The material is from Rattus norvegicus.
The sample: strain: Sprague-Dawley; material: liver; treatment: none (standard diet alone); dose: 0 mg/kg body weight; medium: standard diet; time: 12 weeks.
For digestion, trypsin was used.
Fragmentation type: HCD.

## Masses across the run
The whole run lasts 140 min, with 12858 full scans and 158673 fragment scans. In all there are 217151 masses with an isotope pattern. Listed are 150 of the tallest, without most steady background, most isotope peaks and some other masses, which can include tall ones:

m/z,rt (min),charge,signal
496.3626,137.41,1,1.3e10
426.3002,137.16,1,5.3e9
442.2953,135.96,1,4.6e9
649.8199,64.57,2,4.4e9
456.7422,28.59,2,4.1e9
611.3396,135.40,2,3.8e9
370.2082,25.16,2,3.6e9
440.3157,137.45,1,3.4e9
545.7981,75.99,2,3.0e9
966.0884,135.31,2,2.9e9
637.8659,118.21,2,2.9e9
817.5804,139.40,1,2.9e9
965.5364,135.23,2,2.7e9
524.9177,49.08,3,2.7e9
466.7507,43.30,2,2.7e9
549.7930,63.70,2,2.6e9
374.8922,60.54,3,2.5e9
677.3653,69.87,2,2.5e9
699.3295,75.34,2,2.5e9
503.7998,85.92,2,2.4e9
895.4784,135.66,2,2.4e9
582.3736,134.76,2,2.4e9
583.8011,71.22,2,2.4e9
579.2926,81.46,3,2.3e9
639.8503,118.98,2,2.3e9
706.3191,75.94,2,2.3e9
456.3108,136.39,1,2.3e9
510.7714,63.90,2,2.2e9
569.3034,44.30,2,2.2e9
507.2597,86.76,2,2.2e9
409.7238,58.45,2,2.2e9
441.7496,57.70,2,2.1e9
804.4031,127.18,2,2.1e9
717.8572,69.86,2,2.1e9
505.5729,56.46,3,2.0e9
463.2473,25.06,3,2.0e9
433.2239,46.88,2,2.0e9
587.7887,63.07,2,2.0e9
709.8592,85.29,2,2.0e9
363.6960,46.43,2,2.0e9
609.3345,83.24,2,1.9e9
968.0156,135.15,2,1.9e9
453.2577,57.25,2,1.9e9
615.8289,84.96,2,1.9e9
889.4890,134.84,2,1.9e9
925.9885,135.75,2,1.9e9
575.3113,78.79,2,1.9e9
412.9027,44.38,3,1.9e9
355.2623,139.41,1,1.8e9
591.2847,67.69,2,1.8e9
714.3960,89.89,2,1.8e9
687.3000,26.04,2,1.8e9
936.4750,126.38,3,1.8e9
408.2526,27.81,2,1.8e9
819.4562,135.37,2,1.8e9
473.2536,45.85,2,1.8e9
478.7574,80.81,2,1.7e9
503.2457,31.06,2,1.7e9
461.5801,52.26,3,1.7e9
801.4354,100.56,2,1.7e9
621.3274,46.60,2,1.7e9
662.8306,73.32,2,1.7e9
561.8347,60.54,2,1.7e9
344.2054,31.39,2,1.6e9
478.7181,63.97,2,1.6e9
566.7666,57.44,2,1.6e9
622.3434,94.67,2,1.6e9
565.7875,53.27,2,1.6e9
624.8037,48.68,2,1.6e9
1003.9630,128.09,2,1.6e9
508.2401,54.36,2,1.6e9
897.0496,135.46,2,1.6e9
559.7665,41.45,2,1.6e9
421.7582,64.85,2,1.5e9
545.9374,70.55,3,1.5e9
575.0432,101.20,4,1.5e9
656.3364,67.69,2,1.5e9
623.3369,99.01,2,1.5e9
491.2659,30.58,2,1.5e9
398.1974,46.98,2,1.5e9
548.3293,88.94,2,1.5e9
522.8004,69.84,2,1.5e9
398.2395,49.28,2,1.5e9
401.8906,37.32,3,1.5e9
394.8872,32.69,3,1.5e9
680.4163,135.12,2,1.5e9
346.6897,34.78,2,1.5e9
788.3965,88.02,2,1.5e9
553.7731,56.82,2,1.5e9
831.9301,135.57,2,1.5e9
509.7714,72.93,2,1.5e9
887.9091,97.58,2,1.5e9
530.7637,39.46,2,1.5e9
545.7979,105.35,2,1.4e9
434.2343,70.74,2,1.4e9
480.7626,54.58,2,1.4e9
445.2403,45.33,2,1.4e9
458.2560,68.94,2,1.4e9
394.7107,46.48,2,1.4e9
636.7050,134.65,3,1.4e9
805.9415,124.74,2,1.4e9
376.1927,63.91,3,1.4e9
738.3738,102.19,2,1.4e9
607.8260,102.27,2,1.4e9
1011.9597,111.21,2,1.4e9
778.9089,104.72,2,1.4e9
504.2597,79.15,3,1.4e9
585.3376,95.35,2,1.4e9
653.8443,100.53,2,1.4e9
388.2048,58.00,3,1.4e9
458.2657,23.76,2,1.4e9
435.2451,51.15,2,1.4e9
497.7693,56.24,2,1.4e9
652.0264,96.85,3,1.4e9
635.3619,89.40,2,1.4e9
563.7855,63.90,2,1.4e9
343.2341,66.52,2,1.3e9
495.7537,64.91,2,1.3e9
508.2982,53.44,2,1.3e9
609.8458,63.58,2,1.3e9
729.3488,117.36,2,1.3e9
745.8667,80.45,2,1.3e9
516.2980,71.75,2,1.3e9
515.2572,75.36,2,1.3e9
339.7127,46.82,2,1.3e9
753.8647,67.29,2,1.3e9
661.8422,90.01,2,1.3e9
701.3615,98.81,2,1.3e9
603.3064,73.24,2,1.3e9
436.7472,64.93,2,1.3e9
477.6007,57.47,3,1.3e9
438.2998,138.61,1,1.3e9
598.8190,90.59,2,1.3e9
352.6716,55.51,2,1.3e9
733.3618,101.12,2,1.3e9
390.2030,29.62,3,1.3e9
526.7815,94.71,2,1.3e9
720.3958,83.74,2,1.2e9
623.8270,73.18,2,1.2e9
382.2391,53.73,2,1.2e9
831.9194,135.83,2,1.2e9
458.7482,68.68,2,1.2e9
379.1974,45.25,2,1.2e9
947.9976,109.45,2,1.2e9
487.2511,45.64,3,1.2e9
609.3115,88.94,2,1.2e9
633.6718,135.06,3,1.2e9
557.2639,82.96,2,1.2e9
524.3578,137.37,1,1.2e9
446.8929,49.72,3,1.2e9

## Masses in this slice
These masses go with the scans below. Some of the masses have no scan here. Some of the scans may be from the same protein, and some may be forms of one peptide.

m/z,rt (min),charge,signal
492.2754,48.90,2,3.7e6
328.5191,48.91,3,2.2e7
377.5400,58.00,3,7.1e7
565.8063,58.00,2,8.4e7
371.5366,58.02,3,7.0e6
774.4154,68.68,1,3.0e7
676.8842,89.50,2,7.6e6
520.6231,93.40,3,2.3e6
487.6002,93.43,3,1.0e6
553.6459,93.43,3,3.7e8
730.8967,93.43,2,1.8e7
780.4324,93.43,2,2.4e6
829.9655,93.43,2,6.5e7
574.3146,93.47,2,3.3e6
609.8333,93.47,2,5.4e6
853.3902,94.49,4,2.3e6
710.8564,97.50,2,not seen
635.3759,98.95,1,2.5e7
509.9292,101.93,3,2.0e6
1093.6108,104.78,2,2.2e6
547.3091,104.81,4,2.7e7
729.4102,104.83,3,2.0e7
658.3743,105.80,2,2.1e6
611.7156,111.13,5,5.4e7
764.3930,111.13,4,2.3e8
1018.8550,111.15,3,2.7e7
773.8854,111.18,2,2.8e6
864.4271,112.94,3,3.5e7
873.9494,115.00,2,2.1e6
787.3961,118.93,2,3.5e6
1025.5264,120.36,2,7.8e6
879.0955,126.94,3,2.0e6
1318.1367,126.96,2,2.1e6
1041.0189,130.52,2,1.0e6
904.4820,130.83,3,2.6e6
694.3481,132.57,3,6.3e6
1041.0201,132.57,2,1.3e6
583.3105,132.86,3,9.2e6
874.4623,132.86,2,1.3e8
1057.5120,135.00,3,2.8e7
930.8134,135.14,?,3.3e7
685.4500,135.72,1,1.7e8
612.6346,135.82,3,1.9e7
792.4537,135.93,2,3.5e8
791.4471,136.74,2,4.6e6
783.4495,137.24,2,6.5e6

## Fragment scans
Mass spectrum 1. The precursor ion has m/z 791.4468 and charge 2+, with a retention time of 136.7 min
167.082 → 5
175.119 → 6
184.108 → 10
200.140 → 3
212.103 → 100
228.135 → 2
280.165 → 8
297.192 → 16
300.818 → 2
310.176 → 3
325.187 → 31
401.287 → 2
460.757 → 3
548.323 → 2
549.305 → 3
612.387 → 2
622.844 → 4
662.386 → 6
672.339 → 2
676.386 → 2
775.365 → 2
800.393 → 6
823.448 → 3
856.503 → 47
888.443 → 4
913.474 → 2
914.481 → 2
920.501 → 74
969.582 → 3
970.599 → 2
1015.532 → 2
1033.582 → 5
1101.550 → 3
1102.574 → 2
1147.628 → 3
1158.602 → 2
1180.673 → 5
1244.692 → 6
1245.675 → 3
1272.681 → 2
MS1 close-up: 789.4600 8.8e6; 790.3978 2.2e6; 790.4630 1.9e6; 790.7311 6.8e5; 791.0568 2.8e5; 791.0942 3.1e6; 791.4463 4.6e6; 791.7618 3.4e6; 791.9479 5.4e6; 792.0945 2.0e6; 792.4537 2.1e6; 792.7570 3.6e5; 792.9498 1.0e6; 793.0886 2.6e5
Best candidate: [Glu->pyro-Glu]-ELIPNIPFQM[Oxidation]LLR 0.75
Source protein: Pyruvate carboxylase, mitochondrial (Pc, P52873), if the peptide is right
Fragment annotation: 175.119 is y1, 401.287 is y3, 548.323 is y4, 676.386 is y5, 823.448 is y6, 920.501 is y7, 460.757 is y7^2, 1033.582 is y8, 1147.628 is y9, 1244.692 is y10, 622.844 is y10^2, 549.305 is b5, 662.386 is b6, 612.387 is y5-CH4SO, 856.503 is y7-CH4SO, 969.582 is y8-CH4SO, 325.187 is IPN internal

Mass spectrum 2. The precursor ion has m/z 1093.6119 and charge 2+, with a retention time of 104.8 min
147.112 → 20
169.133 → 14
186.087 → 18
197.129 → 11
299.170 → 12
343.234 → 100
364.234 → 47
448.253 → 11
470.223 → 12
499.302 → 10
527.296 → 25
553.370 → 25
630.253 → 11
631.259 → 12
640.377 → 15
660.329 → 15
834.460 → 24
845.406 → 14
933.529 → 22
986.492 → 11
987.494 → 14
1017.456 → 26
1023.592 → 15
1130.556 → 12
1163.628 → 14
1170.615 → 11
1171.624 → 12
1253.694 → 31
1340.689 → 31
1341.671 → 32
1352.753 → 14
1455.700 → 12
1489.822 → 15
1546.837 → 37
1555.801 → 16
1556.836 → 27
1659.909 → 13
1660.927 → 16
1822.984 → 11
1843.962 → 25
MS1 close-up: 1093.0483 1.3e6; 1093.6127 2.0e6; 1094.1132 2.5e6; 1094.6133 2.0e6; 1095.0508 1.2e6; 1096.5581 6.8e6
Best candidate: LLHYLGHVMVNGPTTPIPVK 0.99
Source protein: Pyruvate carboxylase, mitochondrial (Pc, P52873)
Fragment annotation: 147.112 is y1, 343.234 is y3, 553.370 is y5, 1023.592 is y10, 1253.694 is y12, 1352.753 is y13, 1489.822 is y14, 1546.837 is y15, 1659.909 is y16, 1822.984 is y17, 364.234 is b3, 527.296 is b4, 640.377 is b5, 834.460 is b7, 933.529 is b8, 1163.628 is b10, 1843.962 is b17, 499.302 is a4, 169.133 is PV-CO internal, 197.129 is PV internal

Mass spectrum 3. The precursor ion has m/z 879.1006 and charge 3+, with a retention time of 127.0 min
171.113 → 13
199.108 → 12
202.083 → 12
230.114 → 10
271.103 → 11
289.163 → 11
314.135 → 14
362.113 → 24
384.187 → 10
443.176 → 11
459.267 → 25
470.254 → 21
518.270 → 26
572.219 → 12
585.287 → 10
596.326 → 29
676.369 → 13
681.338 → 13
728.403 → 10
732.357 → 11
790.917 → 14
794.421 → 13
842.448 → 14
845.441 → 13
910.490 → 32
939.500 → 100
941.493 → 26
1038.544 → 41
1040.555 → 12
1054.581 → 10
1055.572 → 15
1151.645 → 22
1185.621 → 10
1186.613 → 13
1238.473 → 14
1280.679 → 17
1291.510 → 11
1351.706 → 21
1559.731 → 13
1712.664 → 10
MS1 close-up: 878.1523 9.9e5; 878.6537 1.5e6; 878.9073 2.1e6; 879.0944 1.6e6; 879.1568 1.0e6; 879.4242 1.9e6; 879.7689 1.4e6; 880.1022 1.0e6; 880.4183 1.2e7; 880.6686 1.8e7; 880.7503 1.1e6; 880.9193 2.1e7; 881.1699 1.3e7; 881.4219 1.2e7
Best candidate: TGTDPIFIDADFNSTTPGGPIGGQTR 0.90
Source protein: Surfeit locus protein 1 (Surf4, A0A8L2UMZ7)
Fragment annotation: 518.270 is y5, 728.403 is y7, 842.448 is y9, 939.500 is y10, 470.254 is y10^2, 1040.555 is y11, 585.287 is b6, 732.357 is b7, 845.441 is b8, 314.135 is TDP internal

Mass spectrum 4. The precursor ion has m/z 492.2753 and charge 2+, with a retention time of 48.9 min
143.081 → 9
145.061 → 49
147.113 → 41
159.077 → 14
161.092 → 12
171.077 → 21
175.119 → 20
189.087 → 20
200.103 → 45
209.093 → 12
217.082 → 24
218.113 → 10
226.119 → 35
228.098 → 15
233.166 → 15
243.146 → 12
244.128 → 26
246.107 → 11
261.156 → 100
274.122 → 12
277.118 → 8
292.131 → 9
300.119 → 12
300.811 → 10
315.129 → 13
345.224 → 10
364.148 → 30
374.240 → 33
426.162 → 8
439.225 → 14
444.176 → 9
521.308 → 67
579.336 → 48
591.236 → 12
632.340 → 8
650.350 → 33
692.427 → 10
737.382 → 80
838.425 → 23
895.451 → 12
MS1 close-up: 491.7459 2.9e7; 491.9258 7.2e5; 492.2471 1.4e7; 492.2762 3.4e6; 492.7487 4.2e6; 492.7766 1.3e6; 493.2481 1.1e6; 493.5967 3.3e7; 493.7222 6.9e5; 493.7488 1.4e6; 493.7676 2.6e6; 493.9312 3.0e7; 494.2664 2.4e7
Best candidate: QYLPHVAR 0.90
Source protein: Surfeit locus protein 1 (Surf4, A0A8L2UMZ7)
Fragment annotation: 175.119 is y1, 345.224 is y3, 579.336 is y5, 692.427 is y6, 292.131 is b2, 274.122 is b2-H2O
Probably co-isolated: SGTSEFLNK (2+), giving 145.061 is b2, 147.113 is y1, 246.107 is b3, 261.156 is y2, 374.240 is y3, 521.308 is y4, 650.350 is y5, 737.382 is y6, 895.451 is y8

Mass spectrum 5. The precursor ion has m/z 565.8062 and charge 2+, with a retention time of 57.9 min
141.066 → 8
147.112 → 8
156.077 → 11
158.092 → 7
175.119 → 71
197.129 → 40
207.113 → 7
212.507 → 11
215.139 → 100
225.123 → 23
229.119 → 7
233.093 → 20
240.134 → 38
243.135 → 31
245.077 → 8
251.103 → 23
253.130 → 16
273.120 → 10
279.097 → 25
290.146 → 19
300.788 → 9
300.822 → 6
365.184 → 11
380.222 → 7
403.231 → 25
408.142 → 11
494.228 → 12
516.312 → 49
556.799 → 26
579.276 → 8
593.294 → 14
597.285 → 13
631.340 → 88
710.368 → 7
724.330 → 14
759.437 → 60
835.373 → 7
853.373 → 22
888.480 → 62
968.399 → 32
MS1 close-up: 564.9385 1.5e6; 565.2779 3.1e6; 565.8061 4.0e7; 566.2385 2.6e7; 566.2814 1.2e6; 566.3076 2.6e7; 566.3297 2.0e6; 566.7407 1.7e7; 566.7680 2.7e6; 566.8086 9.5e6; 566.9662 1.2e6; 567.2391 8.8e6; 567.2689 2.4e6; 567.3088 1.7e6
Best candidate: ELEKDLIDR 0.99
Source protein: Pyruvate carboxylase, mitochondrial (Pc, P52873)
Fragment annotation: 175.119 is y1, 290.146 is y2, 403.231 is y3, 516.312 is y4, 631.340 is y5, 759.437 is y6, 380.222 is y6^2, 888.480 is y7, 243.135 is b2, 158.092 is y1-NH3, 273.120 is y2-NH3, 225.123 is b2-H2O, 597.285 is b5-H2O, 710.368 is b6-H2O, 215.139 is a2, 556.799 is parent-H2O^2, 229.119 is DL internal
Probably co-isolated: YDEMVESMK (2+), giving 147.112 is y1, 279.097 is b2, 365.184 is y3, 408.142 is b3, 494.228 is y4, 593.294 is y5

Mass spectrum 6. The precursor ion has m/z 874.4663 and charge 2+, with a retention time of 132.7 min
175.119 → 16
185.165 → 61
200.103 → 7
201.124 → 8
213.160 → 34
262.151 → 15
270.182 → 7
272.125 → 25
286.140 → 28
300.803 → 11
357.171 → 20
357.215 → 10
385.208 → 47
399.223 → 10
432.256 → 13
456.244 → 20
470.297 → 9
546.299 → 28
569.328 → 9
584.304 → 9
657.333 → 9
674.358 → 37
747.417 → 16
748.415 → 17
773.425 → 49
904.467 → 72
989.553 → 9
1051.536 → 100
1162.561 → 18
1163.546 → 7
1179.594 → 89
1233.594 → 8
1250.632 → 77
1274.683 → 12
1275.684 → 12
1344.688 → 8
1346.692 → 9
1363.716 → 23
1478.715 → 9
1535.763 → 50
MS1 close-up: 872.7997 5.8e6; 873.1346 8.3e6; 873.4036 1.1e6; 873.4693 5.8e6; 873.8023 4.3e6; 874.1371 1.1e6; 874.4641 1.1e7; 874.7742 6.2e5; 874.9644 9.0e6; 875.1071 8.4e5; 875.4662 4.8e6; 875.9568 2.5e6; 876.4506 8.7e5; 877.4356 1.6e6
Best candidate: IVGDLAQFMVQNGLSR 0.99
Source protein: Pyruvate carboxylase, mitochondrial (Pc, P52873)
Fragment annotation: 175.119 is y1, 262.151 is y2, 432.256 is y4, 546.299 is y5, 674.358 is y6, 773.425 is y7, 904.467 is y8, 1051.536 is y9, 1179.594 is y10, 1250.632 is y11, 1363.716 is y12, 1535.763 is y14, 213.160 is b2, 270.182 is b3, 385.208 is b4, 569.328 is b6, 657.333 is y6-NH3, 1162.561 is y10-NH3, 1233.594 is y11-NH3, 1346.692 is y12-NH3, 185.165 is a2, 357.215 is a4, 200.103 is AQ internal, 201.124 is LS internal, 272.125 is VGD internal, 286.140 is GDL internal

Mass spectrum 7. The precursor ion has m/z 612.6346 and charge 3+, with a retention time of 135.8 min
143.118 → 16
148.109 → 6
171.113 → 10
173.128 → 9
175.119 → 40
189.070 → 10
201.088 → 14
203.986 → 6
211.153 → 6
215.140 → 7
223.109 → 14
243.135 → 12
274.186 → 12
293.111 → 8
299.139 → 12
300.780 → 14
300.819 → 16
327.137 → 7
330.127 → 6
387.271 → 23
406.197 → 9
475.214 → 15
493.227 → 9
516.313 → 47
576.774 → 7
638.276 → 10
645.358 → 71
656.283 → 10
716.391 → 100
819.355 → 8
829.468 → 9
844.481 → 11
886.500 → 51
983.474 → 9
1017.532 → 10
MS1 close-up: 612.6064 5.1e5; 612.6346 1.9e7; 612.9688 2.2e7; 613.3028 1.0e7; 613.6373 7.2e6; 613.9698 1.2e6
Best candidate: YSLEYYMGLAEELVR 0.99
Source protein: Pyruvate carboxylase, mitochondrial (Pc, P52873)
Fragment annotation: 175.119 is y1, 274.186 is y2, 387.271 is y3, 516.313 is y4, 645.358 is y5, 716.391 is y6, 829.468 is y7, 886.500 is y8, 1017.532 is y9, 493.227 is b4, 656.283 is b5, 819.355 is b6, 475.214 is b4-H2O, 638.276 is b5-H2O, 223.109 is a2, 143.118 is GL-CO internal, 171.113 is GL internal, 189.070 is MG internal, 201.088 is AE internal, 215.140 is LE-CO internal, 243.135 is LE internal, 293.111 is EY internal, 330.127 is AEE internal, 406.197 is LEY internal

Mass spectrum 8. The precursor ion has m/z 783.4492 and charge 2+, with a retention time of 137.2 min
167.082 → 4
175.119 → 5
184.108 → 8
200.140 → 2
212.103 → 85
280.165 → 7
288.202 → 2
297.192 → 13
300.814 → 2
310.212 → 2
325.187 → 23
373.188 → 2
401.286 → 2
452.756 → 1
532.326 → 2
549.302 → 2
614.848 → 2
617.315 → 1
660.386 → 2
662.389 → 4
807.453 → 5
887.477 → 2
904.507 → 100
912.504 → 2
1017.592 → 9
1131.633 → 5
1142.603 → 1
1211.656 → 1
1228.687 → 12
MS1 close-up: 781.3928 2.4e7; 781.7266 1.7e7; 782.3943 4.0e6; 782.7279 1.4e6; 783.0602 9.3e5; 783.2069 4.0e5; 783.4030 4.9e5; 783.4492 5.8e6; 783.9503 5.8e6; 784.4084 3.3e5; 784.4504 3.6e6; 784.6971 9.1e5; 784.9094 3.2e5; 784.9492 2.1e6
Best candidate: [Glu->pyro-Glu]-ELIPNIPFQMLLR 0.70
Source protein: Pyruvate carboxylase, mitochondrial (Pc, P52873), if the peptide is right
Fragment annotation: 175.119 is y1, 288.202 is y2, 401.286 is y3, 532.326 is y4, 660.386 is y5, 807.453 is y6, 904.507 is y7, 452.756 is y7^2, 1017.592 is y8, 1131.633 is y9, 1228.687 is y10, 614.848 is y10^2, 549.302 is b5, 662.389 is b6, 887.477 is y7-NH3, 1211.656 is y10-NH3, 310.212 is a3, 184.108 is PN-CO internal, 212.103 is PN internal, 325.187 is IPN internal, 373.188 is PFQ internal, 617.315 is PFQML internal

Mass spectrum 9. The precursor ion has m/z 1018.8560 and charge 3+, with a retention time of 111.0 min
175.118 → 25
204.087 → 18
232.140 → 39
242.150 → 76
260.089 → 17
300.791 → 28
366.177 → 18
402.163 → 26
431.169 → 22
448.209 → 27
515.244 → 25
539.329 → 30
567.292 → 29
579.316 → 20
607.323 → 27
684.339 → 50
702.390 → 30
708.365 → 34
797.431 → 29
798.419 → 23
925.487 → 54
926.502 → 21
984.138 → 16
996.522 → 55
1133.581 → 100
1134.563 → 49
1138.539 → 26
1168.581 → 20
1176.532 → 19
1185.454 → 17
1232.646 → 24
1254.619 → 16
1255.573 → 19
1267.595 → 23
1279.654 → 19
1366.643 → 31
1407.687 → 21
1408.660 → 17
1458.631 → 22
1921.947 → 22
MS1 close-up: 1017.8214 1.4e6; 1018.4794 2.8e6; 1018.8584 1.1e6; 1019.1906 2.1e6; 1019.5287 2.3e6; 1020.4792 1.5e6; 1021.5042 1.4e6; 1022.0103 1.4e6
Best candidate: LQVEHTVTEEITDVDLVHAQIHVSEGR 0.99
Source protein: Pyruvate carboxylase, mitochondrial (Pc, P52873)
Fragment annotation: 175.118 is y1, 232.140 is y2, 448.209 is y4, 684.339 is y6, 797.431 is y7, 925.487 is y8, 996.522 is y9, 1133.581 is y10, 567.292 is y10^2, 1232.646 is y11, 242.150 is b2, 607.323 is b5, 708.365 is b6, 1279.654 is b11, 1921.947 is b17, 366.177 is VEH internal

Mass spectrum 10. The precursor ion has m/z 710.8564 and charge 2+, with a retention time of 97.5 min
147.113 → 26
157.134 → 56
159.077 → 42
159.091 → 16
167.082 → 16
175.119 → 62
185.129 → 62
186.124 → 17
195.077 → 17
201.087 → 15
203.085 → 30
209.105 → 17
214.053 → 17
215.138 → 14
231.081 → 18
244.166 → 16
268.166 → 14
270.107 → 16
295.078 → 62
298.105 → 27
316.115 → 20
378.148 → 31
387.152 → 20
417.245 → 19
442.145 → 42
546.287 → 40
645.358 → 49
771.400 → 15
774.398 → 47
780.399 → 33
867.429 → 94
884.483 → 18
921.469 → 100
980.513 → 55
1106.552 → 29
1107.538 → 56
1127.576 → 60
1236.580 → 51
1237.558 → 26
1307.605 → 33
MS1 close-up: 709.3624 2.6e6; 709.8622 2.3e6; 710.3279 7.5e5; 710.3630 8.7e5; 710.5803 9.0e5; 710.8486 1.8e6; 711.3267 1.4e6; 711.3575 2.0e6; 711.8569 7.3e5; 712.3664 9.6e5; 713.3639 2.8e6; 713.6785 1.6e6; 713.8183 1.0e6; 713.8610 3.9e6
Best candidate: IAEE[Carbamidomethyl]FEVELER 0.90
Source protein: Pyruvate carboxylase, mitochondrial (Pc, P52873)
Fragment annotation: 175.119 is y1, 417.245 is y3, 546.287 is y4, 645.358 is y5, 774.398 is y6, 921.469 is y7, 1107.538 is y8, 1236.580 is y9, 1307.605 is y10, 185.129 is b2, 157.134 is a2, 201.087 is AE internal, 298.105 is EE[Carbamidomethyl]-H2O internal, 316.115 is EE[Carbamidomethyl] internal, 387.152 is AEE[Carbamidomethyl] internal

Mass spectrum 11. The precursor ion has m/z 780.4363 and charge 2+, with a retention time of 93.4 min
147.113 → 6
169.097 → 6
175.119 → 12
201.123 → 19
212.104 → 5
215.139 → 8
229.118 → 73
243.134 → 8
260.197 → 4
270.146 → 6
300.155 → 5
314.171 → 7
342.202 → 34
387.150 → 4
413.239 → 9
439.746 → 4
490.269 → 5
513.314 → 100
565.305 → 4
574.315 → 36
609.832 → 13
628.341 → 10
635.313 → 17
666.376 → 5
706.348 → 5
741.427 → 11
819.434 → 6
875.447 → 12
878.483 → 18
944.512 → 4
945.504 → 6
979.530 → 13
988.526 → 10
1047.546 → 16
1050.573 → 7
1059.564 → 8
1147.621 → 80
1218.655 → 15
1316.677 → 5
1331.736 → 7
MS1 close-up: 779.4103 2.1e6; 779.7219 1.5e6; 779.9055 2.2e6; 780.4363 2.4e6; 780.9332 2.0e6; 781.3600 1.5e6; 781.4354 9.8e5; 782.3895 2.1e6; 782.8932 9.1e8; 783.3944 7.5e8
Best candidate: VEIAPATHLDPQLR 0.90
Source protein: Pyruvate carboxylase, mitochondrial (Pc, P52873)
Fragment annotation: 175.119 is y1, 513.314 is y4, 628.341 is y5, 741.427 is y6, 878.483 is y7, 439.746 is y7^2, 979.530 is y8, 490.269 is y8^2, 1050.573 is y9, 1147.621 is y10, 574.315 is y10^2, 1218.655 is y11, 609.832 is y11^2, 1331.736 is y12, 666.376 is y12^2, 229.118 is b2, 342.202 is b3, 413.239 is b4, 819.434 is b8, 1047.546 is b10, 565.305 is y10-H2O^2, 201.123 is a2, 169.097 is AP internal, 215.139 is EI-CO internal, 243.134 is EI internal, 270.146 is PAT internal, 314.171 is EIA internal, 635.313 is PATHLD internal

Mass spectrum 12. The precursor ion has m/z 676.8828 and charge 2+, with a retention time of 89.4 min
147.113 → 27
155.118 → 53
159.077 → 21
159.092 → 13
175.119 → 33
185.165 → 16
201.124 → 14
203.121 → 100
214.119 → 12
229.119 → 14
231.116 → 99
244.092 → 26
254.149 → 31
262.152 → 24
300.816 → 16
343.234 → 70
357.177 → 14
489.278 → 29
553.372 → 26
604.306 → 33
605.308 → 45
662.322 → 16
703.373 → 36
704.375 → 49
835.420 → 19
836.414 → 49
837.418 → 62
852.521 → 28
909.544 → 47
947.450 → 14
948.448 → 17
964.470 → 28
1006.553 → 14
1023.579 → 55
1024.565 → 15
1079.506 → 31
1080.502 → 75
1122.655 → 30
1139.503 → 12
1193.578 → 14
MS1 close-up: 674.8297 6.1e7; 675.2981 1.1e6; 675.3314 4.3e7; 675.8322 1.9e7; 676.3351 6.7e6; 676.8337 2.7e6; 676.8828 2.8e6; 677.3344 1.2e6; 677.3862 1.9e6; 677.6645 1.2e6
Relative to scan 2, this peptide measures about 833.46 Da lighter. Recurring here: that scan's y1, y3, y5 and y10.
Best candidate: VMVNGPTTPIPVK 0.99
Source protein: Pyruvate carboxylase, mitochondrial (Pc, P52873)
Fragment annotation: 147.113 is y1, 343.234 is y3, 553.372 is y5, 852.521 is y8, 909.544 is y9, 1023.579 is y10, 1122.655 is y11, 231.116 is b2, 1006.553 is y10-NH3, 203.121 is a2, 357.177 is GPTT internal

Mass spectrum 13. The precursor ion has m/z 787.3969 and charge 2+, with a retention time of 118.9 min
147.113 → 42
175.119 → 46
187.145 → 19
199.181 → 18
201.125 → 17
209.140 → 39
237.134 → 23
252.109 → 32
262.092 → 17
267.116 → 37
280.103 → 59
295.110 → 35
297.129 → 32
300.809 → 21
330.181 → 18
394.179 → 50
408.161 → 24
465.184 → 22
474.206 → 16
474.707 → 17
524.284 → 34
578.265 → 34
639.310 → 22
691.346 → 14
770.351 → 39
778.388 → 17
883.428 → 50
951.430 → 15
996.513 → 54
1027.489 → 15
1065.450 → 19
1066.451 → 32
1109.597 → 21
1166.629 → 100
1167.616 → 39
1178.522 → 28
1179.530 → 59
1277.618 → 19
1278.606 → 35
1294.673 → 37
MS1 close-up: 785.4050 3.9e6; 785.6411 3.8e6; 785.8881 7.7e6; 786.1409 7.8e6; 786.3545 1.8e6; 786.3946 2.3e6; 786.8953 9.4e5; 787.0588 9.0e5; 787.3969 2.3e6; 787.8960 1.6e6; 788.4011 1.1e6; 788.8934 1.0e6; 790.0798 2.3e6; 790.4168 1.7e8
Best candidate: [Formyl]-NHQGLLLMDTTFR 0.90
Source protein: Pyruvate carboxylase, mitochondrial (Pc, P52873)
Fragment annotation: 175.119 is y1, 524.284 is y4, 639.310 is y5, 770.351 is y6, 883.428 is y7, 996.513 is y8, 1109.597 is y9, 1166.629 is y10, 1294.673 is y11, 280.103 is b2, 408.161 is b3, 465.184 is b4, 578.265 is b5, 691.346 is b6, 262.092 is b2-H2O, 252.109 is a2, 778.388 is parent-H2O^2

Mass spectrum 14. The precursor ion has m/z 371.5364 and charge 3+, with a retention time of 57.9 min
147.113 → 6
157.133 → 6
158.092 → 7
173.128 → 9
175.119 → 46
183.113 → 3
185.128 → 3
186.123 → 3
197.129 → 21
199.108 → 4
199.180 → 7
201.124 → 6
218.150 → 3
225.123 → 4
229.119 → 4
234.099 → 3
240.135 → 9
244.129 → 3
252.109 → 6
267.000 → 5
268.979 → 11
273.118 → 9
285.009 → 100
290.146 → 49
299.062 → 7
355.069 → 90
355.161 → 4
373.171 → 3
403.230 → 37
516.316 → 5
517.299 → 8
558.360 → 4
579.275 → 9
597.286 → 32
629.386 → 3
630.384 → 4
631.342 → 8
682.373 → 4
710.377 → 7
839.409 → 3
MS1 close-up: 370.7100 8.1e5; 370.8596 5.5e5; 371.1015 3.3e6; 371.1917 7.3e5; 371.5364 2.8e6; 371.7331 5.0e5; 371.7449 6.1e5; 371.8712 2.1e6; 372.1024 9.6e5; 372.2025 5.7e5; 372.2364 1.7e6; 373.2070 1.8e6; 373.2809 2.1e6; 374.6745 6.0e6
Against scan 5, the neutral mass is about 18.01 Da lighter. Recurring here: scan 5's y1, y2, y3, y4 and y5. Moved by the same mass: scan 5's b2 to 225.123.
Best candidate: [Glu->pyro-Glu]-ELEKDLIDR 0.70
Source protein: Pyruvate carboxylase, mitochondrial (Pc, P52873), if the peptide is right
Fragment annotation: 175.119 is y1, 290.146 is y2, 403.230 is y3, 516.316 is y4, 631.342 is y5, 225.123 is b2, 597.286 is b5, 710.377 is b6, 158.092 is y1-NH3, 273.118 is y2-NH3, 579.275 is b5-H2O, 197.129 is a2, 682.373 is a6, 201.124 is DL-CO internal, 229.119 is DL internal, 244.129 is KD internal, 355.161 is EKD-H2O internal, 373.171 is EKD internal

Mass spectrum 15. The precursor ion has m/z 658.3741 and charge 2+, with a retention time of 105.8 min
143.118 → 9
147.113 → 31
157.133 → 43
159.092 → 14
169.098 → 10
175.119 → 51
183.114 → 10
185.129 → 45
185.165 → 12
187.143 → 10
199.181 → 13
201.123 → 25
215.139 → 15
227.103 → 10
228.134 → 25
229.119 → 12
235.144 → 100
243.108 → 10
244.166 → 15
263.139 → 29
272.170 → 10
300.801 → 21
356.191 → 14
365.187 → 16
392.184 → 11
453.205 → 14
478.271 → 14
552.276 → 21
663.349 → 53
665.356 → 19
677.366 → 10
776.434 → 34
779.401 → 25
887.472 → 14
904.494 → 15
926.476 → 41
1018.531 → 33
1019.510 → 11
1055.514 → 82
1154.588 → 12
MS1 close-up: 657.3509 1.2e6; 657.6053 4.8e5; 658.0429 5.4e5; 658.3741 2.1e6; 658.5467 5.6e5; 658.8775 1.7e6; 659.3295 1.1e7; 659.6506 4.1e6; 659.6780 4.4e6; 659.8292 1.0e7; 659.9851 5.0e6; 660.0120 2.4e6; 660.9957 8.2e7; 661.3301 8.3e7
Best candidate: LALNQIGQISMK 0.99
Source protein: Ribosome-recycling factor, mitochondrial (Mrrf, Q5RKI9)
Fragment annotation: 147.113 is y1, 365.187 is y3, 478.271 is y4, 663.349 is y6, 776.434 is y7, 904.494 is y8, 1018.531 is y9, 185.129 is b2, 887.472 is y8-NH3, 157.133 is a2, 356.191 is LNQ internal

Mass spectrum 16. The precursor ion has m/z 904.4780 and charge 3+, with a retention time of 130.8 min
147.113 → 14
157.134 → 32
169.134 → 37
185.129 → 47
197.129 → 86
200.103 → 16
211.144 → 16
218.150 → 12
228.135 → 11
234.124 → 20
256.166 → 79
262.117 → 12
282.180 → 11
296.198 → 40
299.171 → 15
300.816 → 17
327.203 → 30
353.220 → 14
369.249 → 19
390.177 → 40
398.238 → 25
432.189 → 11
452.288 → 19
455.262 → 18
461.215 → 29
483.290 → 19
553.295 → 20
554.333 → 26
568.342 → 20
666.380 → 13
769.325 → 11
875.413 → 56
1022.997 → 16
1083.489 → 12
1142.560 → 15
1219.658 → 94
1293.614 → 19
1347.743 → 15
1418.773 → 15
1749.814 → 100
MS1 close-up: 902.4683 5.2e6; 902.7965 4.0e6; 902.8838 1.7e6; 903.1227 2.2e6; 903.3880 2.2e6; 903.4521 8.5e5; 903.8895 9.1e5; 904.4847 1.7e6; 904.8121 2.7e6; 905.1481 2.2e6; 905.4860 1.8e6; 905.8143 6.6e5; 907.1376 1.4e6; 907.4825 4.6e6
Best candidate: AIAIAAGVPVVPGTNSPINSLHEAHEF 0.90
Source protein: Pyruvate carboxylase, mitochondrial (Pc, P52873)
Fragment annotation: 432.189 is y3, 769.325 is y6, 1083.489 is y9, 1293.614 is y11, 1749.814 is y16, 875.413 is y16^2, 1022.997 is y19^2, 185.129 is b2, 256.166 is b3, 369.249 is b4, 568.342 is b7, 1418.773 is b16, 157.134 is a2, 200.103 is AAG internal, 228.135 is AGV internal, 296.198 is VPV internal, 299.171 is AAGV internal, 327.203 is AIAA internal, 353.220 is GVPV internal

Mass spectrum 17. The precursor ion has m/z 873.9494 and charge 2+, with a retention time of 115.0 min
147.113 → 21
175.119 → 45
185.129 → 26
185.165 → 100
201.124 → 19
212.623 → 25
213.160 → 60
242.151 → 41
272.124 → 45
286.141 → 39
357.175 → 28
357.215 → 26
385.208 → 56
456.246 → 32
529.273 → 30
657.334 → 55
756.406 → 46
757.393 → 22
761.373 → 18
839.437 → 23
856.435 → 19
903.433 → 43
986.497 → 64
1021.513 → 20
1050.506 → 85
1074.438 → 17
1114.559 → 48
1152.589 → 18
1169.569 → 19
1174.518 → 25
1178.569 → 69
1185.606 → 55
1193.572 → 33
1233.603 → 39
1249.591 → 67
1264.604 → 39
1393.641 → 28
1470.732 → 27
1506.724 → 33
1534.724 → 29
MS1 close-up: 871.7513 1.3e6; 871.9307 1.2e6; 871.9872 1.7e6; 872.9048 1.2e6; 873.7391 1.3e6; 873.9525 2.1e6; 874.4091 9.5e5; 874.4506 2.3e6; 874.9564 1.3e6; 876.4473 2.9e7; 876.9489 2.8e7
Against scan 6, this peptide measures about 1.03 Da lighter. The peaks in common include that scan's b2, b4 and y1. Moved by the same mass: scan 6's y8 to 903.433, y9 to 1050.506, y10 to 1178.569, y11 to 1249.591, y14 to 1534.724.
Best candidate: IVGDLAQFM[Oxidation]VQN[Ammonia-loss]GLSR 0.65
Source protein: Pyruvate carboxylase, mitochondrial (Pc, P52873), if the peptide is right
Fragment annotation: 175.119 is y1, 529.273 is y5, 657.334 is y6, 756.406 is y7, 903.433 is y8, 1050.506 is y9, 1178.569 is y10, 1249.591 is y11, 1534.724 is y14, 213.160 is b2, 385.208 is b4, 839.437 is y8-CH4SO, 1114.559 is y10-CH4SO, 1185.606 is y11-CH4SO, 1470.732 is y14-CH4SO, 185.165 is a2, 357.215 is a4, 185.129 is LA internal, 201.124 is LS internal, 272.124 is VGD internal, 286.141 is GDL internal, 357.175 is GDLA internal

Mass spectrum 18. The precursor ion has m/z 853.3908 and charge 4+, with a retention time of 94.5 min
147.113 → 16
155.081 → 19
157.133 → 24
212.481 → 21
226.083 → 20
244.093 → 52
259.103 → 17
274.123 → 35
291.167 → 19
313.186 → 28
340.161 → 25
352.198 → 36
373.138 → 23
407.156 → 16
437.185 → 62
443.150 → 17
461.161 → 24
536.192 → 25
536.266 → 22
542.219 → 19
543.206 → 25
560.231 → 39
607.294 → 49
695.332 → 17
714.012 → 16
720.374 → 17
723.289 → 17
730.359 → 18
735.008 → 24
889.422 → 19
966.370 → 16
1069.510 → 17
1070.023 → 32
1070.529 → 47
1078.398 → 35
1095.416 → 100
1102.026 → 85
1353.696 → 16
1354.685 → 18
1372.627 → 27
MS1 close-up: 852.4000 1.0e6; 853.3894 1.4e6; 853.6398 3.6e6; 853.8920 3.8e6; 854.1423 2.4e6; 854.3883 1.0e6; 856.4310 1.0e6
Best candidate: SGNSDVYENEIPGGQYTNLHFQAH[Carbamidomethyl]SM[Oxidation]GLGSK 0.35
Source protein: Pyruvate carboxylase, mitochondrial (Pc, P52873), if the peptide is right
Fragment annotation: 147.113 is y1, 291.167 is y3, 695.332 is y7, 889.422 is y8, 1372.627 is y12, 1102.026 is y20^2, 735.008 is y20^3, 259.103 is b3, 461.161 is b5, 560.231 is b6, 723.289 is b7, 966.370 is b9, 1095.416 is b10, 1070.023 is y20-CH4SO^2, 443.150 is b5-H2O, 542.219 is b6-H2O, 543.206 is b6-NH3, 1078.398 is b10-NH3, 155.081 is PG internal, 226.083 is EN-H2O internal, 244.093 is EN internal, 340.161 is PGGQ internal, 407.156 is YEN internal, 1070.529 is y20-CH4SO^2 isotope

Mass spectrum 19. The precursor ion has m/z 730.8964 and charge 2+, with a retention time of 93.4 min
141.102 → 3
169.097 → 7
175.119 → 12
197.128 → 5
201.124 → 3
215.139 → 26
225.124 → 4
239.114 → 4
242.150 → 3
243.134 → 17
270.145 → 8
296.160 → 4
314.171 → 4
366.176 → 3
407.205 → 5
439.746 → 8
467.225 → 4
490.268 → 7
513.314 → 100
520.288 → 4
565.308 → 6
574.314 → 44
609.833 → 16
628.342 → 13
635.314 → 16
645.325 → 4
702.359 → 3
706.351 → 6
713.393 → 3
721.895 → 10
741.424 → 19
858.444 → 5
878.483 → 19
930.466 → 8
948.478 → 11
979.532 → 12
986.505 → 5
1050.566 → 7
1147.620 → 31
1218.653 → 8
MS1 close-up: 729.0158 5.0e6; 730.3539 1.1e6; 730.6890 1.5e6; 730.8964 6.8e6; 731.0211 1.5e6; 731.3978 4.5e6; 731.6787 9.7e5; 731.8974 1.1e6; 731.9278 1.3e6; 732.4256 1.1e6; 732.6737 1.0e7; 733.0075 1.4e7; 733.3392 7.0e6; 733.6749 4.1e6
Compared with scan 11, the neutral mass is about 99.08 Da lighter. The two peak together, so the shorter may have broken off the longer in the ion source. The peaks in common include scan 11's y7^2, y8, y8^2, y9, y10, y10^2, y11 and y11^2. Shifted by that mass: scan 11's b10 to 948.478 (b9 here).
Best candidate: EIAPATHLDPQLR 0.99
Source protein: Pyruvate carboxylase, mitochondrial (Pc, P52873)
Fragment annotation: 175.119 is y1, 513.314 is y4, 628.342 is y5, 741.424 is y6, 878.483 is y7, 439.746 is y7^2, 979.532 is y8, 490.268 is y8^2, 1050.566 is y9, 1147.620 is y10, 574.314 is y10^2, 1218.653 is y11, 609.833 is y11^2, 243.134 is b2, 314.171 is b3, 948.478 is b9, 225.124 is b2-H2O, 296.160 is b3-H2O, 702.359 is b7-H2O, 930.466 is b9-H2O, 215.139 is a2, 721.895 is parent-H2O^2, 141.102 is AP-CO internal, 169.097 is AP internal, 239.114 is TH internal, 242.150 is QL internal, 270.145 is PAT internal, 366.176 is HLD internal, 407.205 is PATH internal, 467.225 is THLD internal, 520.288 is PATHL internal, 635.314 is PATHLD internal

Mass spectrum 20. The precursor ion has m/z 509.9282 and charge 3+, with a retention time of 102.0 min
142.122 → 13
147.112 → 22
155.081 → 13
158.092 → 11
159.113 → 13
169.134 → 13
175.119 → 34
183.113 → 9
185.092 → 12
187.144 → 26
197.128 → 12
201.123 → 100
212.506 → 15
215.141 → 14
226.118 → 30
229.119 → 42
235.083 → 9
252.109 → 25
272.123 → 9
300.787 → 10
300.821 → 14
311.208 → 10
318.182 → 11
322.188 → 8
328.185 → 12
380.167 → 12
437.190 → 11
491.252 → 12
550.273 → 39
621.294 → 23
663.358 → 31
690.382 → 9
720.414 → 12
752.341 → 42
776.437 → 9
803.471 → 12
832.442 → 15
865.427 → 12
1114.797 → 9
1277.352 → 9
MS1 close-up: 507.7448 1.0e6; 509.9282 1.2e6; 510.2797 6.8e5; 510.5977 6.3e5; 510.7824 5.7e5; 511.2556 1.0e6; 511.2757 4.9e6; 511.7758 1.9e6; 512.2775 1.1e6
Best candidate: NHQGLLLMD[Dehydrated]TTFR 0.40; NHQGLLLMDT[Dehydrated]TFR 0.25; NHQGLLLMDTT[Dehydrated]FR 0.25
These differ only in where the modification sits.
Source protein: Pyruvate carboxylase, mitochondrial (Pc, P52873)
Fragment annotation (first sequence): 175.119 is y1, 322.188 is y2, 621.294 is y5, 752.341 is y6, 865.427 is y7, 252.109 is b2, 380.167 is b3, 437.190 is b4, 550.273 is b5, 663.358 is b6, 776.437 is b7, 158.092 is y1-NH3, 235.083 is b2-NH3

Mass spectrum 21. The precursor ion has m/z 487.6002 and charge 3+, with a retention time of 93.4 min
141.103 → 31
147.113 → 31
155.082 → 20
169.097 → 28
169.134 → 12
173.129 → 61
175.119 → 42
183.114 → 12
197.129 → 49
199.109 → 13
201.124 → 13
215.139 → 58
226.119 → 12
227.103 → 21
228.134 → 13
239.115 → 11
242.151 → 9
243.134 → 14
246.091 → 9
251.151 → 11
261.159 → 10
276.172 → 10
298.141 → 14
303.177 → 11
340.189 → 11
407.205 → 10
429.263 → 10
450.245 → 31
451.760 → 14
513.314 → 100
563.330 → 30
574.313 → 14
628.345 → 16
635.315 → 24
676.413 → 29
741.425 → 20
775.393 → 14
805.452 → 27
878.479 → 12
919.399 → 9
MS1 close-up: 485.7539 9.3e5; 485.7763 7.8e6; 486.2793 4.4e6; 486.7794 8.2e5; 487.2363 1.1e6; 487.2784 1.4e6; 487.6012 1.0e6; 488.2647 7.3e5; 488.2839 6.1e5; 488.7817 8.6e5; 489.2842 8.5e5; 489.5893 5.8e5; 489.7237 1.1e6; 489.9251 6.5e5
The same neutral mass as scan 19, in a different charge state and at about the same time. The peaks in common include scan 19's b2, y1, y4, y5, y6, y7 and y10^2.
Best candidate: EIAPATHLDPQLR 0.99
Source protein: Pyruvate carboxylase, mitochondrial (Pc, P52873)
Fragment annotation: 175.119 is y1, 513.314 is y4, 628.345 is y5, 741.425 is y6, 878.479 is y7, 574.313 is y10^2, 243.134 is b2, 215.139 is a2, 407.205 is PATH internal, 635.315 is PATHLD internal

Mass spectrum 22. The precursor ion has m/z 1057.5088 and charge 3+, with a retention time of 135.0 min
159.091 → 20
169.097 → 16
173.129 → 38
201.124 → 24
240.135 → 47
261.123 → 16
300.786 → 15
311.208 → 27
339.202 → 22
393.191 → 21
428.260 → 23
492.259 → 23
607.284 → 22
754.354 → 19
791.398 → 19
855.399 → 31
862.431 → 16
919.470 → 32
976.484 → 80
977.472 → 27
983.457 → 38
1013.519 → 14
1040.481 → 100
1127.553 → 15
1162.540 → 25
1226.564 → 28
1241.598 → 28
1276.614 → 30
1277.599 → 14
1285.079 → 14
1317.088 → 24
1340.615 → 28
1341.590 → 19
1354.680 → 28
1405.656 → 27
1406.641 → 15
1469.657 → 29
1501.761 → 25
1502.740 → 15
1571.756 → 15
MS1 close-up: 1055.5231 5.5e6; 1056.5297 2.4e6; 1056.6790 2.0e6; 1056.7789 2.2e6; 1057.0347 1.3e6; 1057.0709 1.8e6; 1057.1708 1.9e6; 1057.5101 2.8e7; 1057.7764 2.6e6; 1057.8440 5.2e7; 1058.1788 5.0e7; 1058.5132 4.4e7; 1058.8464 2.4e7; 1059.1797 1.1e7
Best candidate: IAPYVAHNFNNLFSIENWGGATFDVAM[Oxidation]R 0.99
Source protein: Pyruvate carboxylase, mitochondrial (Pc, P52873)
Fragment annotation: 393.191 is y3, 492.259 is y4, 607.284 is y5, 754.354 is y6, 855.399 is y7, 983.457 is y9, 1040.481 is y10, 1226.564 is y11, 1340.615 is y12, 1469.657 is y13, 1013.519 is b9, 1127.553 is b10, 1241.598 is b11, 1354.680 is b12, 1501.761 is b13, 428.260 is y4-CH4SO, 791.398 is y7-CH4SO, 976.484 is y10-CH4SO, 1405.656 is y13-CH4SO, 1571.756 is b14-NH3, 169.097 is AP internal, 173.129 is SI-CO internal, 201.124 is SI internal, 261.123 is PY internal, 159.091 is Imm-W

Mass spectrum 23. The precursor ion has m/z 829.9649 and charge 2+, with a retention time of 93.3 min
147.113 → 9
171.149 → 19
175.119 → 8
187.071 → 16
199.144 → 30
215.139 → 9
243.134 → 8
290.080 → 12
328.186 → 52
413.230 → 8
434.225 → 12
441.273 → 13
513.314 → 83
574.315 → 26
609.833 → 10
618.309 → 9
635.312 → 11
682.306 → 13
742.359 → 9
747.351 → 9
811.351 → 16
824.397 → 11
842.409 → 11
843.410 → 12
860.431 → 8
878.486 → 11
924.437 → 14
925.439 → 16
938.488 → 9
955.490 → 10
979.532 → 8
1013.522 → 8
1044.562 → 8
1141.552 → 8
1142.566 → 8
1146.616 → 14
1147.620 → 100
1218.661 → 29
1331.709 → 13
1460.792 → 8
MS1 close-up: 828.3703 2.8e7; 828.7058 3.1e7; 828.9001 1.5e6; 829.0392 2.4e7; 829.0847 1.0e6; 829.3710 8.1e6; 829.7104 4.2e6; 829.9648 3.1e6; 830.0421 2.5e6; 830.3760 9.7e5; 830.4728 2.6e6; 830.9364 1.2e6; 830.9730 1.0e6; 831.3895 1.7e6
Against scan 11, the neutral mass is about 99.06 Da heavier. The two peak together, so the shorter may have broken off the longer in the ion source. Recurring here: scan 11's y1, y4, y7, y8, y10, y10^2, y11 and y11^2. Moved by the same mass: that scan's b10 to 1146.616 (b11 here).
Best candidate: VVEIAPATHLDPQLR 0.99
Source protein: Pyruvate carboxylase, mitochondrial (Pc, P52873)
Fragment annotation: 175.119 is y1, 513.314 is y4, 878.486 is y7, 979.532 is y8, 1147.620 is y10, 574.315 is y10^2, 1218.661 is y11, 609.833 is y11^2, 1460.792 is y13, 199.144 is b2, 328.186 is b3, 441.273 is b4, 1146.616 is b11, 171.149 is a2, 215.139 is EI-CO internal, 243.134 is EI internal, 635.312 is PATHLD internal

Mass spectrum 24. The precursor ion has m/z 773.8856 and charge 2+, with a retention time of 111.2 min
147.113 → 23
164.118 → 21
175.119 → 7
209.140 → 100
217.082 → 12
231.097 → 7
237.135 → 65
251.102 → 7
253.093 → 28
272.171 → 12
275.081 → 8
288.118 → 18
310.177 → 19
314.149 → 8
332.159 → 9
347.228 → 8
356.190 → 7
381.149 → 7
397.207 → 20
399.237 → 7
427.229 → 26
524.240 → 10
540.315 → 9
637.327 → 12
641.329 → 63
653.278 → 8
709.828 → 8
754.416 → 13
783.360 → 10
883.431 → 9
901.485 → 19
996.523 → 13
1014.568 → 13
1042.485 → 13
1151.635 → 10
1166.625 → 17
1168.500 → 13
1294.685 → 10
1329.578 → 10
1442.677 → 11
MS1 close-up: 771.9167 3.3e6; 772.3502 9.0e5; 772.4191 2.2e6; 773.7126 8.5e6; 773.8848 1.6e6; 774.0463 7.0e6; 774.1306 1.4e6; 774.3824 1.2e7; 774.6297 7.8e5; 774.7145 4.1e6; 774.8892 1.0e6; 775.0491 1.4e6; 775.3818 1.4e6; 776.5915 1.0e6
Against scan 13, this peptide measures about 27.02 Da lighter. Recurring here: scan 13's y1, y7, y8, y10 and y11. Moved by the same mass: that scan's b3 to 381.149.
Best candidate: N[Deamidated]HQGLLLMDTTFR 0.75
Source protein: Pyruvate carboxylase, mitochondrial (Pc, P52873), if the peptide is right
Fragment annotation: 175.119 is y1, 883.431 is y7, 996.523 is y8, 1166.625 is y10, 1294.685 is y11, 253.093 is b2, 381.149 is b3

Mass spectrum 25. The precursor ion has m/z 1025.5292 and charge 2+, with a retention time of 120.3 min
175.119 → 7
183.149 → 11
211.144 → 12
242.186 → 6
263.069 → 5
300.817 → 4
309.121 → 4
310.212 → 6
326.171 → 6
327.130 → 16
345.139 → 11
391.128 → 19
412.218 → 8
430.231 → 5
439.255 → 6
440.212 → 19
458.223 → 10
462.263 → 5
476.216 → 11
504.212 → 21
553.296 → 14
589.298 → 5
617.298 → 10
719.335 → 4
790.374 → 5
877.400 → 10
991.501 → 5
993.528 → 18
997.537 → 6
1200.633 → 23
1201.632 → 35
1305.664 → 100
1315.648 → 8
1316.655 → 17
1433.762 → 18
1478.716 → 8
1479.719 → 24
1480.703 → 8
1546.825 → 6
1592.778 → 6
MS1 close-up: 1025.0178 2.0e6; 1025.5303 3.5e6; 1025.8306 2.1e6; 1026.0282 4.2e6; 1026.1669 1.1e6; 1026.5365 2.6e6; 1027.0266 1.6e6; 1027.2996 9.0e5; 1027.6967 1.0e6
Best candidate: DM[Oxidation]AGLLKPAAC[Carbamidomethyl]TMLVSSLR 0.90
Source protein: Pyruvate carboxylase, mitochondrial (Pc, P52873)
Fragment annotation: 175.119 is y1, 462.263 is y4, 1305.664 is y12, 1433.762 is y13, 263.069 is b2, 391.128 is b4, 504.212 is b5, 617.298 is b6, 327.130 is b4-CH4SO, 440.212 is b5-CH4SO, 553.296 is b6-CH4SO, 476.216 is a5, 589.298 is a6, 993.528 is parent-CH4SO^2

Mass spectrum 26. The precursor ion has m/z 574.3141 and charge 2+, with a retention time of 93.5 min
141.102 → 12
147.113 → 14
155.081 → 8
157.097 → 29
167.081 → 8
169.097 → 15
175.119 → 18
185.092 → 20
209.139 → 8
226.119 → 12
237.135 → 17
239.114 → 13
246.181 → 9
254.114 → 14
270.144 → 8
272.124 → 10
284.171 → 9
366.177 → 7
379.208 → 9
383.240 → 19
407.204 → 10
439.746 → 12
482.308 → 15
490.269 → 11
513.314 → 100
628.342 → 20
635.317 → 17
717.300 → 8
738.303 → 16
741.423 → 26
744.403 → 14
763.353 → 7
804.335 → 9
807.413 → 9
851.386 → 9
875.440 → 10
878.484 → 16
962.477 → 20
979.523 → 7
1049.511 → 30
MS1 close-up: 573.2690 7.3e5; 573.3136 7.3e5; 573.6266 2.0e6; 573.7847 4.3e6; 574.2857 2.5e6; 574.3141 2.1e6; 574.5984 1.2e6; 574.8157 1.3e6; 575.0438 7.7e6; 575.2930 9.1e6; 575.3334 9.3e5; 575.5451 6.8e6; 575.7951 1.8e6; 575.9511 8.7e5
Relative to scan 19, the neutral mass is about 313.16 Da lighter. The two peak together, so the shorter may have broken off the longer in the ion source. Recurring here: scan 19's y1, y4, y5, y6, y7, y7^2, y8 and y8^2. Shifted by that mass: scan 19's b9 to 635.317 (b6 here).
Best candidate: PATHLDPQLR 0.99
Source protein: Pyruvate carboxylase, mitochondrial (Pc, P52873)
Fragment annotation: 175.119 is y1, 513.314 is y4, 628.342 is y5, 741.423 is y6, 878.484 is y7, 439.746 is y7^2, 979.523 is y8, 490.269 is y8^2, 169.097 is b2, 270.144 is b3, 407.204 is b4, 635.317 is b6, 141.102 is a2, 379.208 is a4, 226.119 is PQ internal, 239.114 is TH internal, 366.177 is HLD internal

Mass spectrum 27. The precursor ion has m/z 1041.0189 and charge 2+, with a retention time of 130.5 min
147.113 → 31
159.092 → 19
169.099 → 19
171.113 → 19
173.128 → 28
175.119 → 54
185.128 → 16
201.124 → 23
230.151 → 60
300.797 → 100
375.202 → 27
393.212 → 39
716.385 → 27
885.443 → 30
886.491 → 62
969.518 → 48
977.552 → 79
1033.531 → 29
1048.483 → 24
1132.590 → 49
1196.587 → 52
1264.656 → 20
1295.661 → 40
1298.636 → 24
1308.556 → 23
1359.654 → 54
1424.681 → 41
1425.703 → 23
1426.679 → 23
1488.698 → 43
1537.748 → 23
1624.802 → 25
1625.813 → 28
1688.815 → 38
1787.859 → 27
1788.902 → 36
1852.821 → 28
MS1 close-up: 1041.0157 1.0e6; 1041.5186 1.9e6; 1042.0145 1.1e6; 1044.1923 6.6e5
Relative to scan 7, the neutral mass is about 245.14 Da heavier. The peaks in common include that scan's y1, y6 and y8.
Best candidate: TKYSLEYYM[Oxidation]GLAEELVR 0.99
Source protein: Pyruvate carboxylase, mitochondrial (Pc, P52873)
Fragment annotation: 175.119 is y1, 716.385 is y6, 886.491 is y8, 1033.531 is y9, 1196.587 is y10, 1359.654 is y11, 1488.698 is y12, 1688.815 is y14, 230.151 is b2, 393.212 is b3, 885.443 is b7, 1048.483 is b8, 1132.590 is y10-CH4SO, 1295.661 is y11-CH4SO, 375.202 is b3-H2O, 171.113 is GL internal, 173.128 is SL-CO internal, 185.128 is LA internal, 201.124 is SL internal

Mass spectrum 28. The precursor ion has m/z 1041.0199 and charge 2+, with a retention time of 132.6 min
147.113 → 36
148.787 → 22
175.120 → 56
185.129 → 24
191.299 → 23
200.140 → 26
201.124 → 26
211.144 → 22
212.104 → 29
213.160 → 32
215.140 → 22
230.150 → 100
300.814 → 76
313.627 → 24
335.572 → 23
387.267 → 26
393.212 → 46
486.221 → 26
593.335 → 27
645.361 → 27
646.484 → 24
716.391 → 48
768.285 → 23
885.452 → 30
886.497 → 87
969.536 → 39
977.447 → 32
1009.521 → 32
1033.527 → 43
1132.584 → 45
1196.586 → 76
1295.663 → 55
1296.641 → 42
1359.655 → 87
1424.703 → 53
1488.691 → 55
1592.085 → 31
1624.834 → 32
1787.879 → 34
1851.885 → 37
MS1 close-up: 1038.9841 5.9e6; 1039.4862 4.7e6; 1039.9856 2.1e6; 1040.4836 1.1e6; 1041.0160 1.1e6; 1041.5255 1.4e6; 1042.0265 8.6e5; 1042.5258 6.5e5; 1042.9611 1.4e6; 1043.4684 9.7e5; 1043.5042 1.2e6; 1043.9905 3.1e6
The same precursor as scan 27, but 2 min later. Shared peaks include that scan's b7, y1, y6, y8, y9, y10, y11 and y12.
Best candidate: TKYSLEYYM[Oxidation]GLAEELVR 0.99
Source protein: Pyruvate carboxylase, mitochondrial (Pc, P52873)
Fragment annotation: 175.120 is y1, 387.267 is y3, 645.361 is y5, 716.391 is y6, 886.497 is y8, 1033.527 is y9, 1196.586 is y10, 1359.655 is y11, 1488.691 is y12, 1851.885 is y15, 230.150 is b2, 393.212 is b3, 593.335 is b5, 885.452 is b7, 969.536 is y9-CH4SO, 1295.663 is y11-CH4SO, 1424.703 is y12-CH4SO, 1787.879 is y15-CH4SO, 185.129 is LA internal, 201.124 is SL internal, 213.160 is LV internal

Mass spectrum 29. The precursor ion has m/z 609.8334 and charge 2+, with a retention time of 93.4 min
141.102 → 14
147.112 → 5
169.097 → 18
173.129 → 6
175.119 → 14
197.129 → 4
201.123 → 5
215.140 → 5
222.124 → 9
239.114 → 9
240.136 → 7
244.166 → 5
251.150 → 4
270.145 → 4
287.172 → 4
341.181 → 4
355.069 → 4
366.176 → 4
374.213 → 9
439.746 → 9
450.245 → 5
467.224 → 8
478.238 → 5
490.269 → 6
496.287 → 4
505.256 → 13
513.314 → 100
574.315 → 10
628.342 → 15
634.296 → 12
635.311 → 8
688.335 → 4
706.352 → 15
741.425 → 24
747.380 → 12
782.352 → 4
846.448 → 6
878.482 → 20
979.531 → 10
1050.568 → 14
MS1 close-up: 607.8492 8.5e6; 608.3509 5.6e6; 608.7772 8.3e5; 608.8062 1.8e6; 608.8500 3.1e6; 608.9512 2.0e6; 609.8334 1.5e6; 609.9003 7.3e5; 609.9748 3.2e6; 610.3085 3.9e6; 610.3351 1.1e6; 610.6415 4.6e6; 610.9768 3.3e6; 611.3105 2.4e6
Relative to scan 26, the neutral mass is about 71.04 Da heavier. The two peak together, so the shorter may have broken off the longer in the ion source. Shared peaks include that scan's y1, y4, y5, y6, y7, y7^2, y8 and y8^2. Moved by the same mass: that scan's b2 to 240.136 (b3 here), b3 to 341.181 (b4 here), b4 to 478.238 (b5 here), b6 to 706.352 (b7 here).
Best candidate: APATHLDPQLR 0.99
Source protein: Pyruvate carboxylase, mitochondrial (Pc, P52873)
Fragment annotation: 175.119 is y1, 513.314 is y4, 628.342 is y5, 741.425 is y6, 878.482 is y7, 439.746 is y7^2, 979.531 is y8, 490.269 is y8^2, 1050.568 is y9, 574.315 is y10^2, 169.097 is b2, 240.136 is b3, 341.181 is b4, 478.238 is b5, 706.352 is b7, 496.287 is y4-NH3, 222.124 is b3-H2O, 688.335 is b7-H2O, 141.102 is a2, 450.245 is a5, 239.114 is TH internal, 251.150 is HL internal, 270.145 is PAT internal, 366.176 is HLD internal, 467.224 is THLD internal, 635.311 is PATHLD internal

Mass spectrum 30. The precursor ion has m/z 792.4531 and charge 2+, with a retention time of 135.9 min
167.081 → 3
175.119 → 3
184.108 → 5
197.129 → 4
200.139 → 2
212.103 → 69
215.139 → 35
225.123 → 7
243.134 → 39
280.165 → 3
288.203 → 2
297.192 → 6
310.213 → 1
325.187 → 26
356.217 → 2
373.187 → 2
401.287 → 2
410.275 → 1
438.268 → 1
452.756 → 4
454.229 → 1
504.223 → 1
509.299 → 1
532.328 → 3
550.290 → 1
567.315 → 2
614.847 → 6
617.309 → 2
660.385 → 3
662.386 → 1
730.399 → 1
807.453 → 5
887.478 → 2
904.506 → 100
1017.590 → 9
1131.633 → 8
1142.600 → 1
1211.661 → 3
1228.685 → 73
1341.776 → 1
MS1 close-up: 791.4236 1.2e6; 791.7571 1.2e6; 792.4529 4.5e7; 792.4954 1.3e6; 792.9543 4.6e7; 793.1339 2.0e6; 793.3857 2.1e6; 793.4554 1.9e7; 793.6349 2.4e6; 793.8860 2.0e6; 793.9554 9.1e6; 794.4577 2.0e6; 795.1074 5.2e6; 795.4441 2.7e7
Best candidate: ELIPNIPFQMLLR 0.99
Source protein: Pyruvate carboxylase, mitochondrial (Pc, P52873)
Fragment annotation: 175.119 is y1, 288.203 is y2, 401.287 is y3, 532.328 is y4, 660.385 is y5, 807.453 is y6, 904.506 is y7, 452.756 is y7^2, 1017.590 is y8, 509.299 is y8^2, 1131.633 is y9, 1228.685 is y10, 614.847 is y10^2, 1341.776 is y11, 243.134 is b2, 356.217 is b3, 567.315 is b5, 887.478 is y7-NH3, 1211.661 is y10-NH3, 225.123 is b2-H2O, 550.290 is b5-NH3, 662.386 is b6-H2O, 215.139 is a2, 184.108 is PN-CO internal, 212.103 is PN internal, 325.187 is IPN internal, 373.187 is PFQ internal, 438.268 is LIPN internal, 617.309 is PFQML internal, 730.399 is PFQMLL internal

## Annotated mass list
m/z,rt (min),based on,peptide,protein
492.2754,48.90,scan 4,QYLPHVAR,Surf4
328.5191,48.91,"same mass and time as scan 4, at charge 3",QYLPHVAR,Surf4
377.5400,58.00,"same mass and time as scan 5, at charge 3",ELEKDLIDR,Pc
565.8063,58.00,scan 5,ELEKDLIDR,Pc
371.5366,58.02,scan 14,[Glu->pyro-Glu]-ELEKDLIDR (uncertain),"Pc, if the peptide is right"
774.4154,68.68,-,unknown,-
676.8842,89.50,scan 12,VMVNGPTTPIPVK,Pc
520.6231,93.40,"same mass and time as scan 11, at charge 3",VEIAPATHLDPQLR,Pc
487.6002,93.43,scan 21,EIAPATHLDPQLR,Pc
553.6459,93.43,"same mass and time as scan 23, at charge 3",VVEIAPATHLDPQLR,Pc
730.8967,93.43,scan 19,EIAPATHLDPQLR,Pc
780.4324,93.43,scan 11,VEIAPATHLDPQLR,Pc
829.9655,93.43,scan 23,VVEIAPATHLDPQLR,Pc
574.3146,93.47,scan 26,PATHLDPQLR,Pc
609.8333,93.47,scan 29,APATHLDPQLR,Pc
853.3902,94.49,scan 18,SGNSDVYENEIPGGQYTNLHFQAH[Carbamidomethyl]SM[Oxidation]GLGSK (only a guess),"Pc, if the peptide is right"
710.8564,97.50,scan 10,IAEE[Carbamidomethyl]FEVELER,Pc
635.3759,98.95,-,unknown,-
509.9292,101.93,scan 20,NHQGLLLMD[Dehydrated]TTFR (site uncertain),Pc
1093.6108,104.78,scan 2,LLHYLGHVMVNGPTTPIPVK,Pc
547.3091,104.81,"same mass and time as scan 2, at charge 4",LLHYLGHVMVNGPTTPIPVK,Pc
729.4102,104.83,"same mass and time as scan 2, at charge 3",LLHYLGHVMVNGPTTPIPVK,Pc
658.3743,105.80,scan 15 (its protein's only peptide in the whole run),LALNQIGQISMK,Mrrf (rests on one peptide)
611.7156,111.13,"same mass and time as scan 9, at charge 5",LQVEHTVTEEITDVDLVHAQIHVSEGR,Pc
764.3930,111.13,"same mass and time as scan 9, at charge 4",LQVEHTVTEEITDVDLVHAQIHVSEGR,Pc
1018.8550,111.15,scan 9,LQVEHTVTEEITDVDLVHAQIHVSEGR,Pc
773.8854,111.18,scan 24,N[Deamidated]HQGLLLMDTTFR (uncertain),"Pc, if the peptide is right"
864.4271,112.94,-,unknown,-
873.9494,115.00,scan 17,IVGDLAQFM[Oxidation]VQN[Ammonia-loss]GLSR (uncertain),"Pc, if the peptide is right"
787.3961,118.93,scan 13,[Formyl]-NHQGLLLMDTTFR,Pc
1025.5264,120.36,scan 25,DM[Oxidation]AGLLKPAAC[Carbamidomethyl]TMLVSSLR,Pc
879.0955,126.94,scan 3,TGTDPIFIDADFNSTTPGGPIGGQTR,Surf4
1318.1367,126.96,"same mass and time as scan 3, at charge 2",TGTDPIFIDADFNSTTPGGPIGGQTR,Surf4
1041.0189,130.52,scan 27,TKYSLEYYM[Oxidation]GLAEELVR,Pc
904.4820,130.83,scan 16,AIAIAAGVPVVPGTNSPINSLHEAHEF,Pc
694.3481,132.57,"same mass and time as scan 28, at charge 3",TKYSLEYYM[Oxidation]GLAEELVR,Pc
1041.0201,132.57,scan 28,TKYSLEYYM[Oxidation]GLAEELVR,Pc
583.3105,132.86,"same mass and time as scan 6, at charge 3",IVGDLAQFMVQNGLSR,Pc
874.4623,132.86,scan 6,IVGDLAQFMVQNGLSR,Pc
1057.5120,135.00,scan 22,IAPYVAHNFNNLFSIENWGGATFDVAM[Oxidation]R,Pc
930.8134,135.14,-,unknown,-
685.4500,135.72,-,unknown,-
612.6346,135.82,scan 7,YSLEYYMGLAEELVR,Pc
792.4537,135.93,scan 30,ELIPNIPFQMLLR,Pc
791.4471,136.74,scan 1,[Glu->pyro-Glu]-ELIPNIPFQM[Oxidation]LLR (uncertain),"Pc, if the peptide is right"
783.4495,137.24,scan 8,[Glu->pyro-Glu]-ELIPNIPFQMLLR (uncertain),"Pc, if the peptide is right"

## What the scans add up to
- Scans 2, 5, 6, 7, 9, 10, 11, 12, 13, 16, 19, 20, 21, 22, 23, 25, 26, 27, 28, 29 and 30: 18 peptides of Pyruvate carboxylase, mitochondrial (Pc, P52873). These scans cover residues 157-183, 274-288, 329-355, 500-519, 559-571, 590-617, 632-644, 716-732, 742-760, 913-928, 989-997 and 1044-1054 of its 1178 residues. Scans 1, 8, 14, 17, 18 and 24 may belong here too.
- Scans 3 and 4: 2 peptides of Surfeit locus protein 1 (Surf4, A0A8L2UMZ7). These scans cover residues 26-33 and 675-700 of its 741 residues.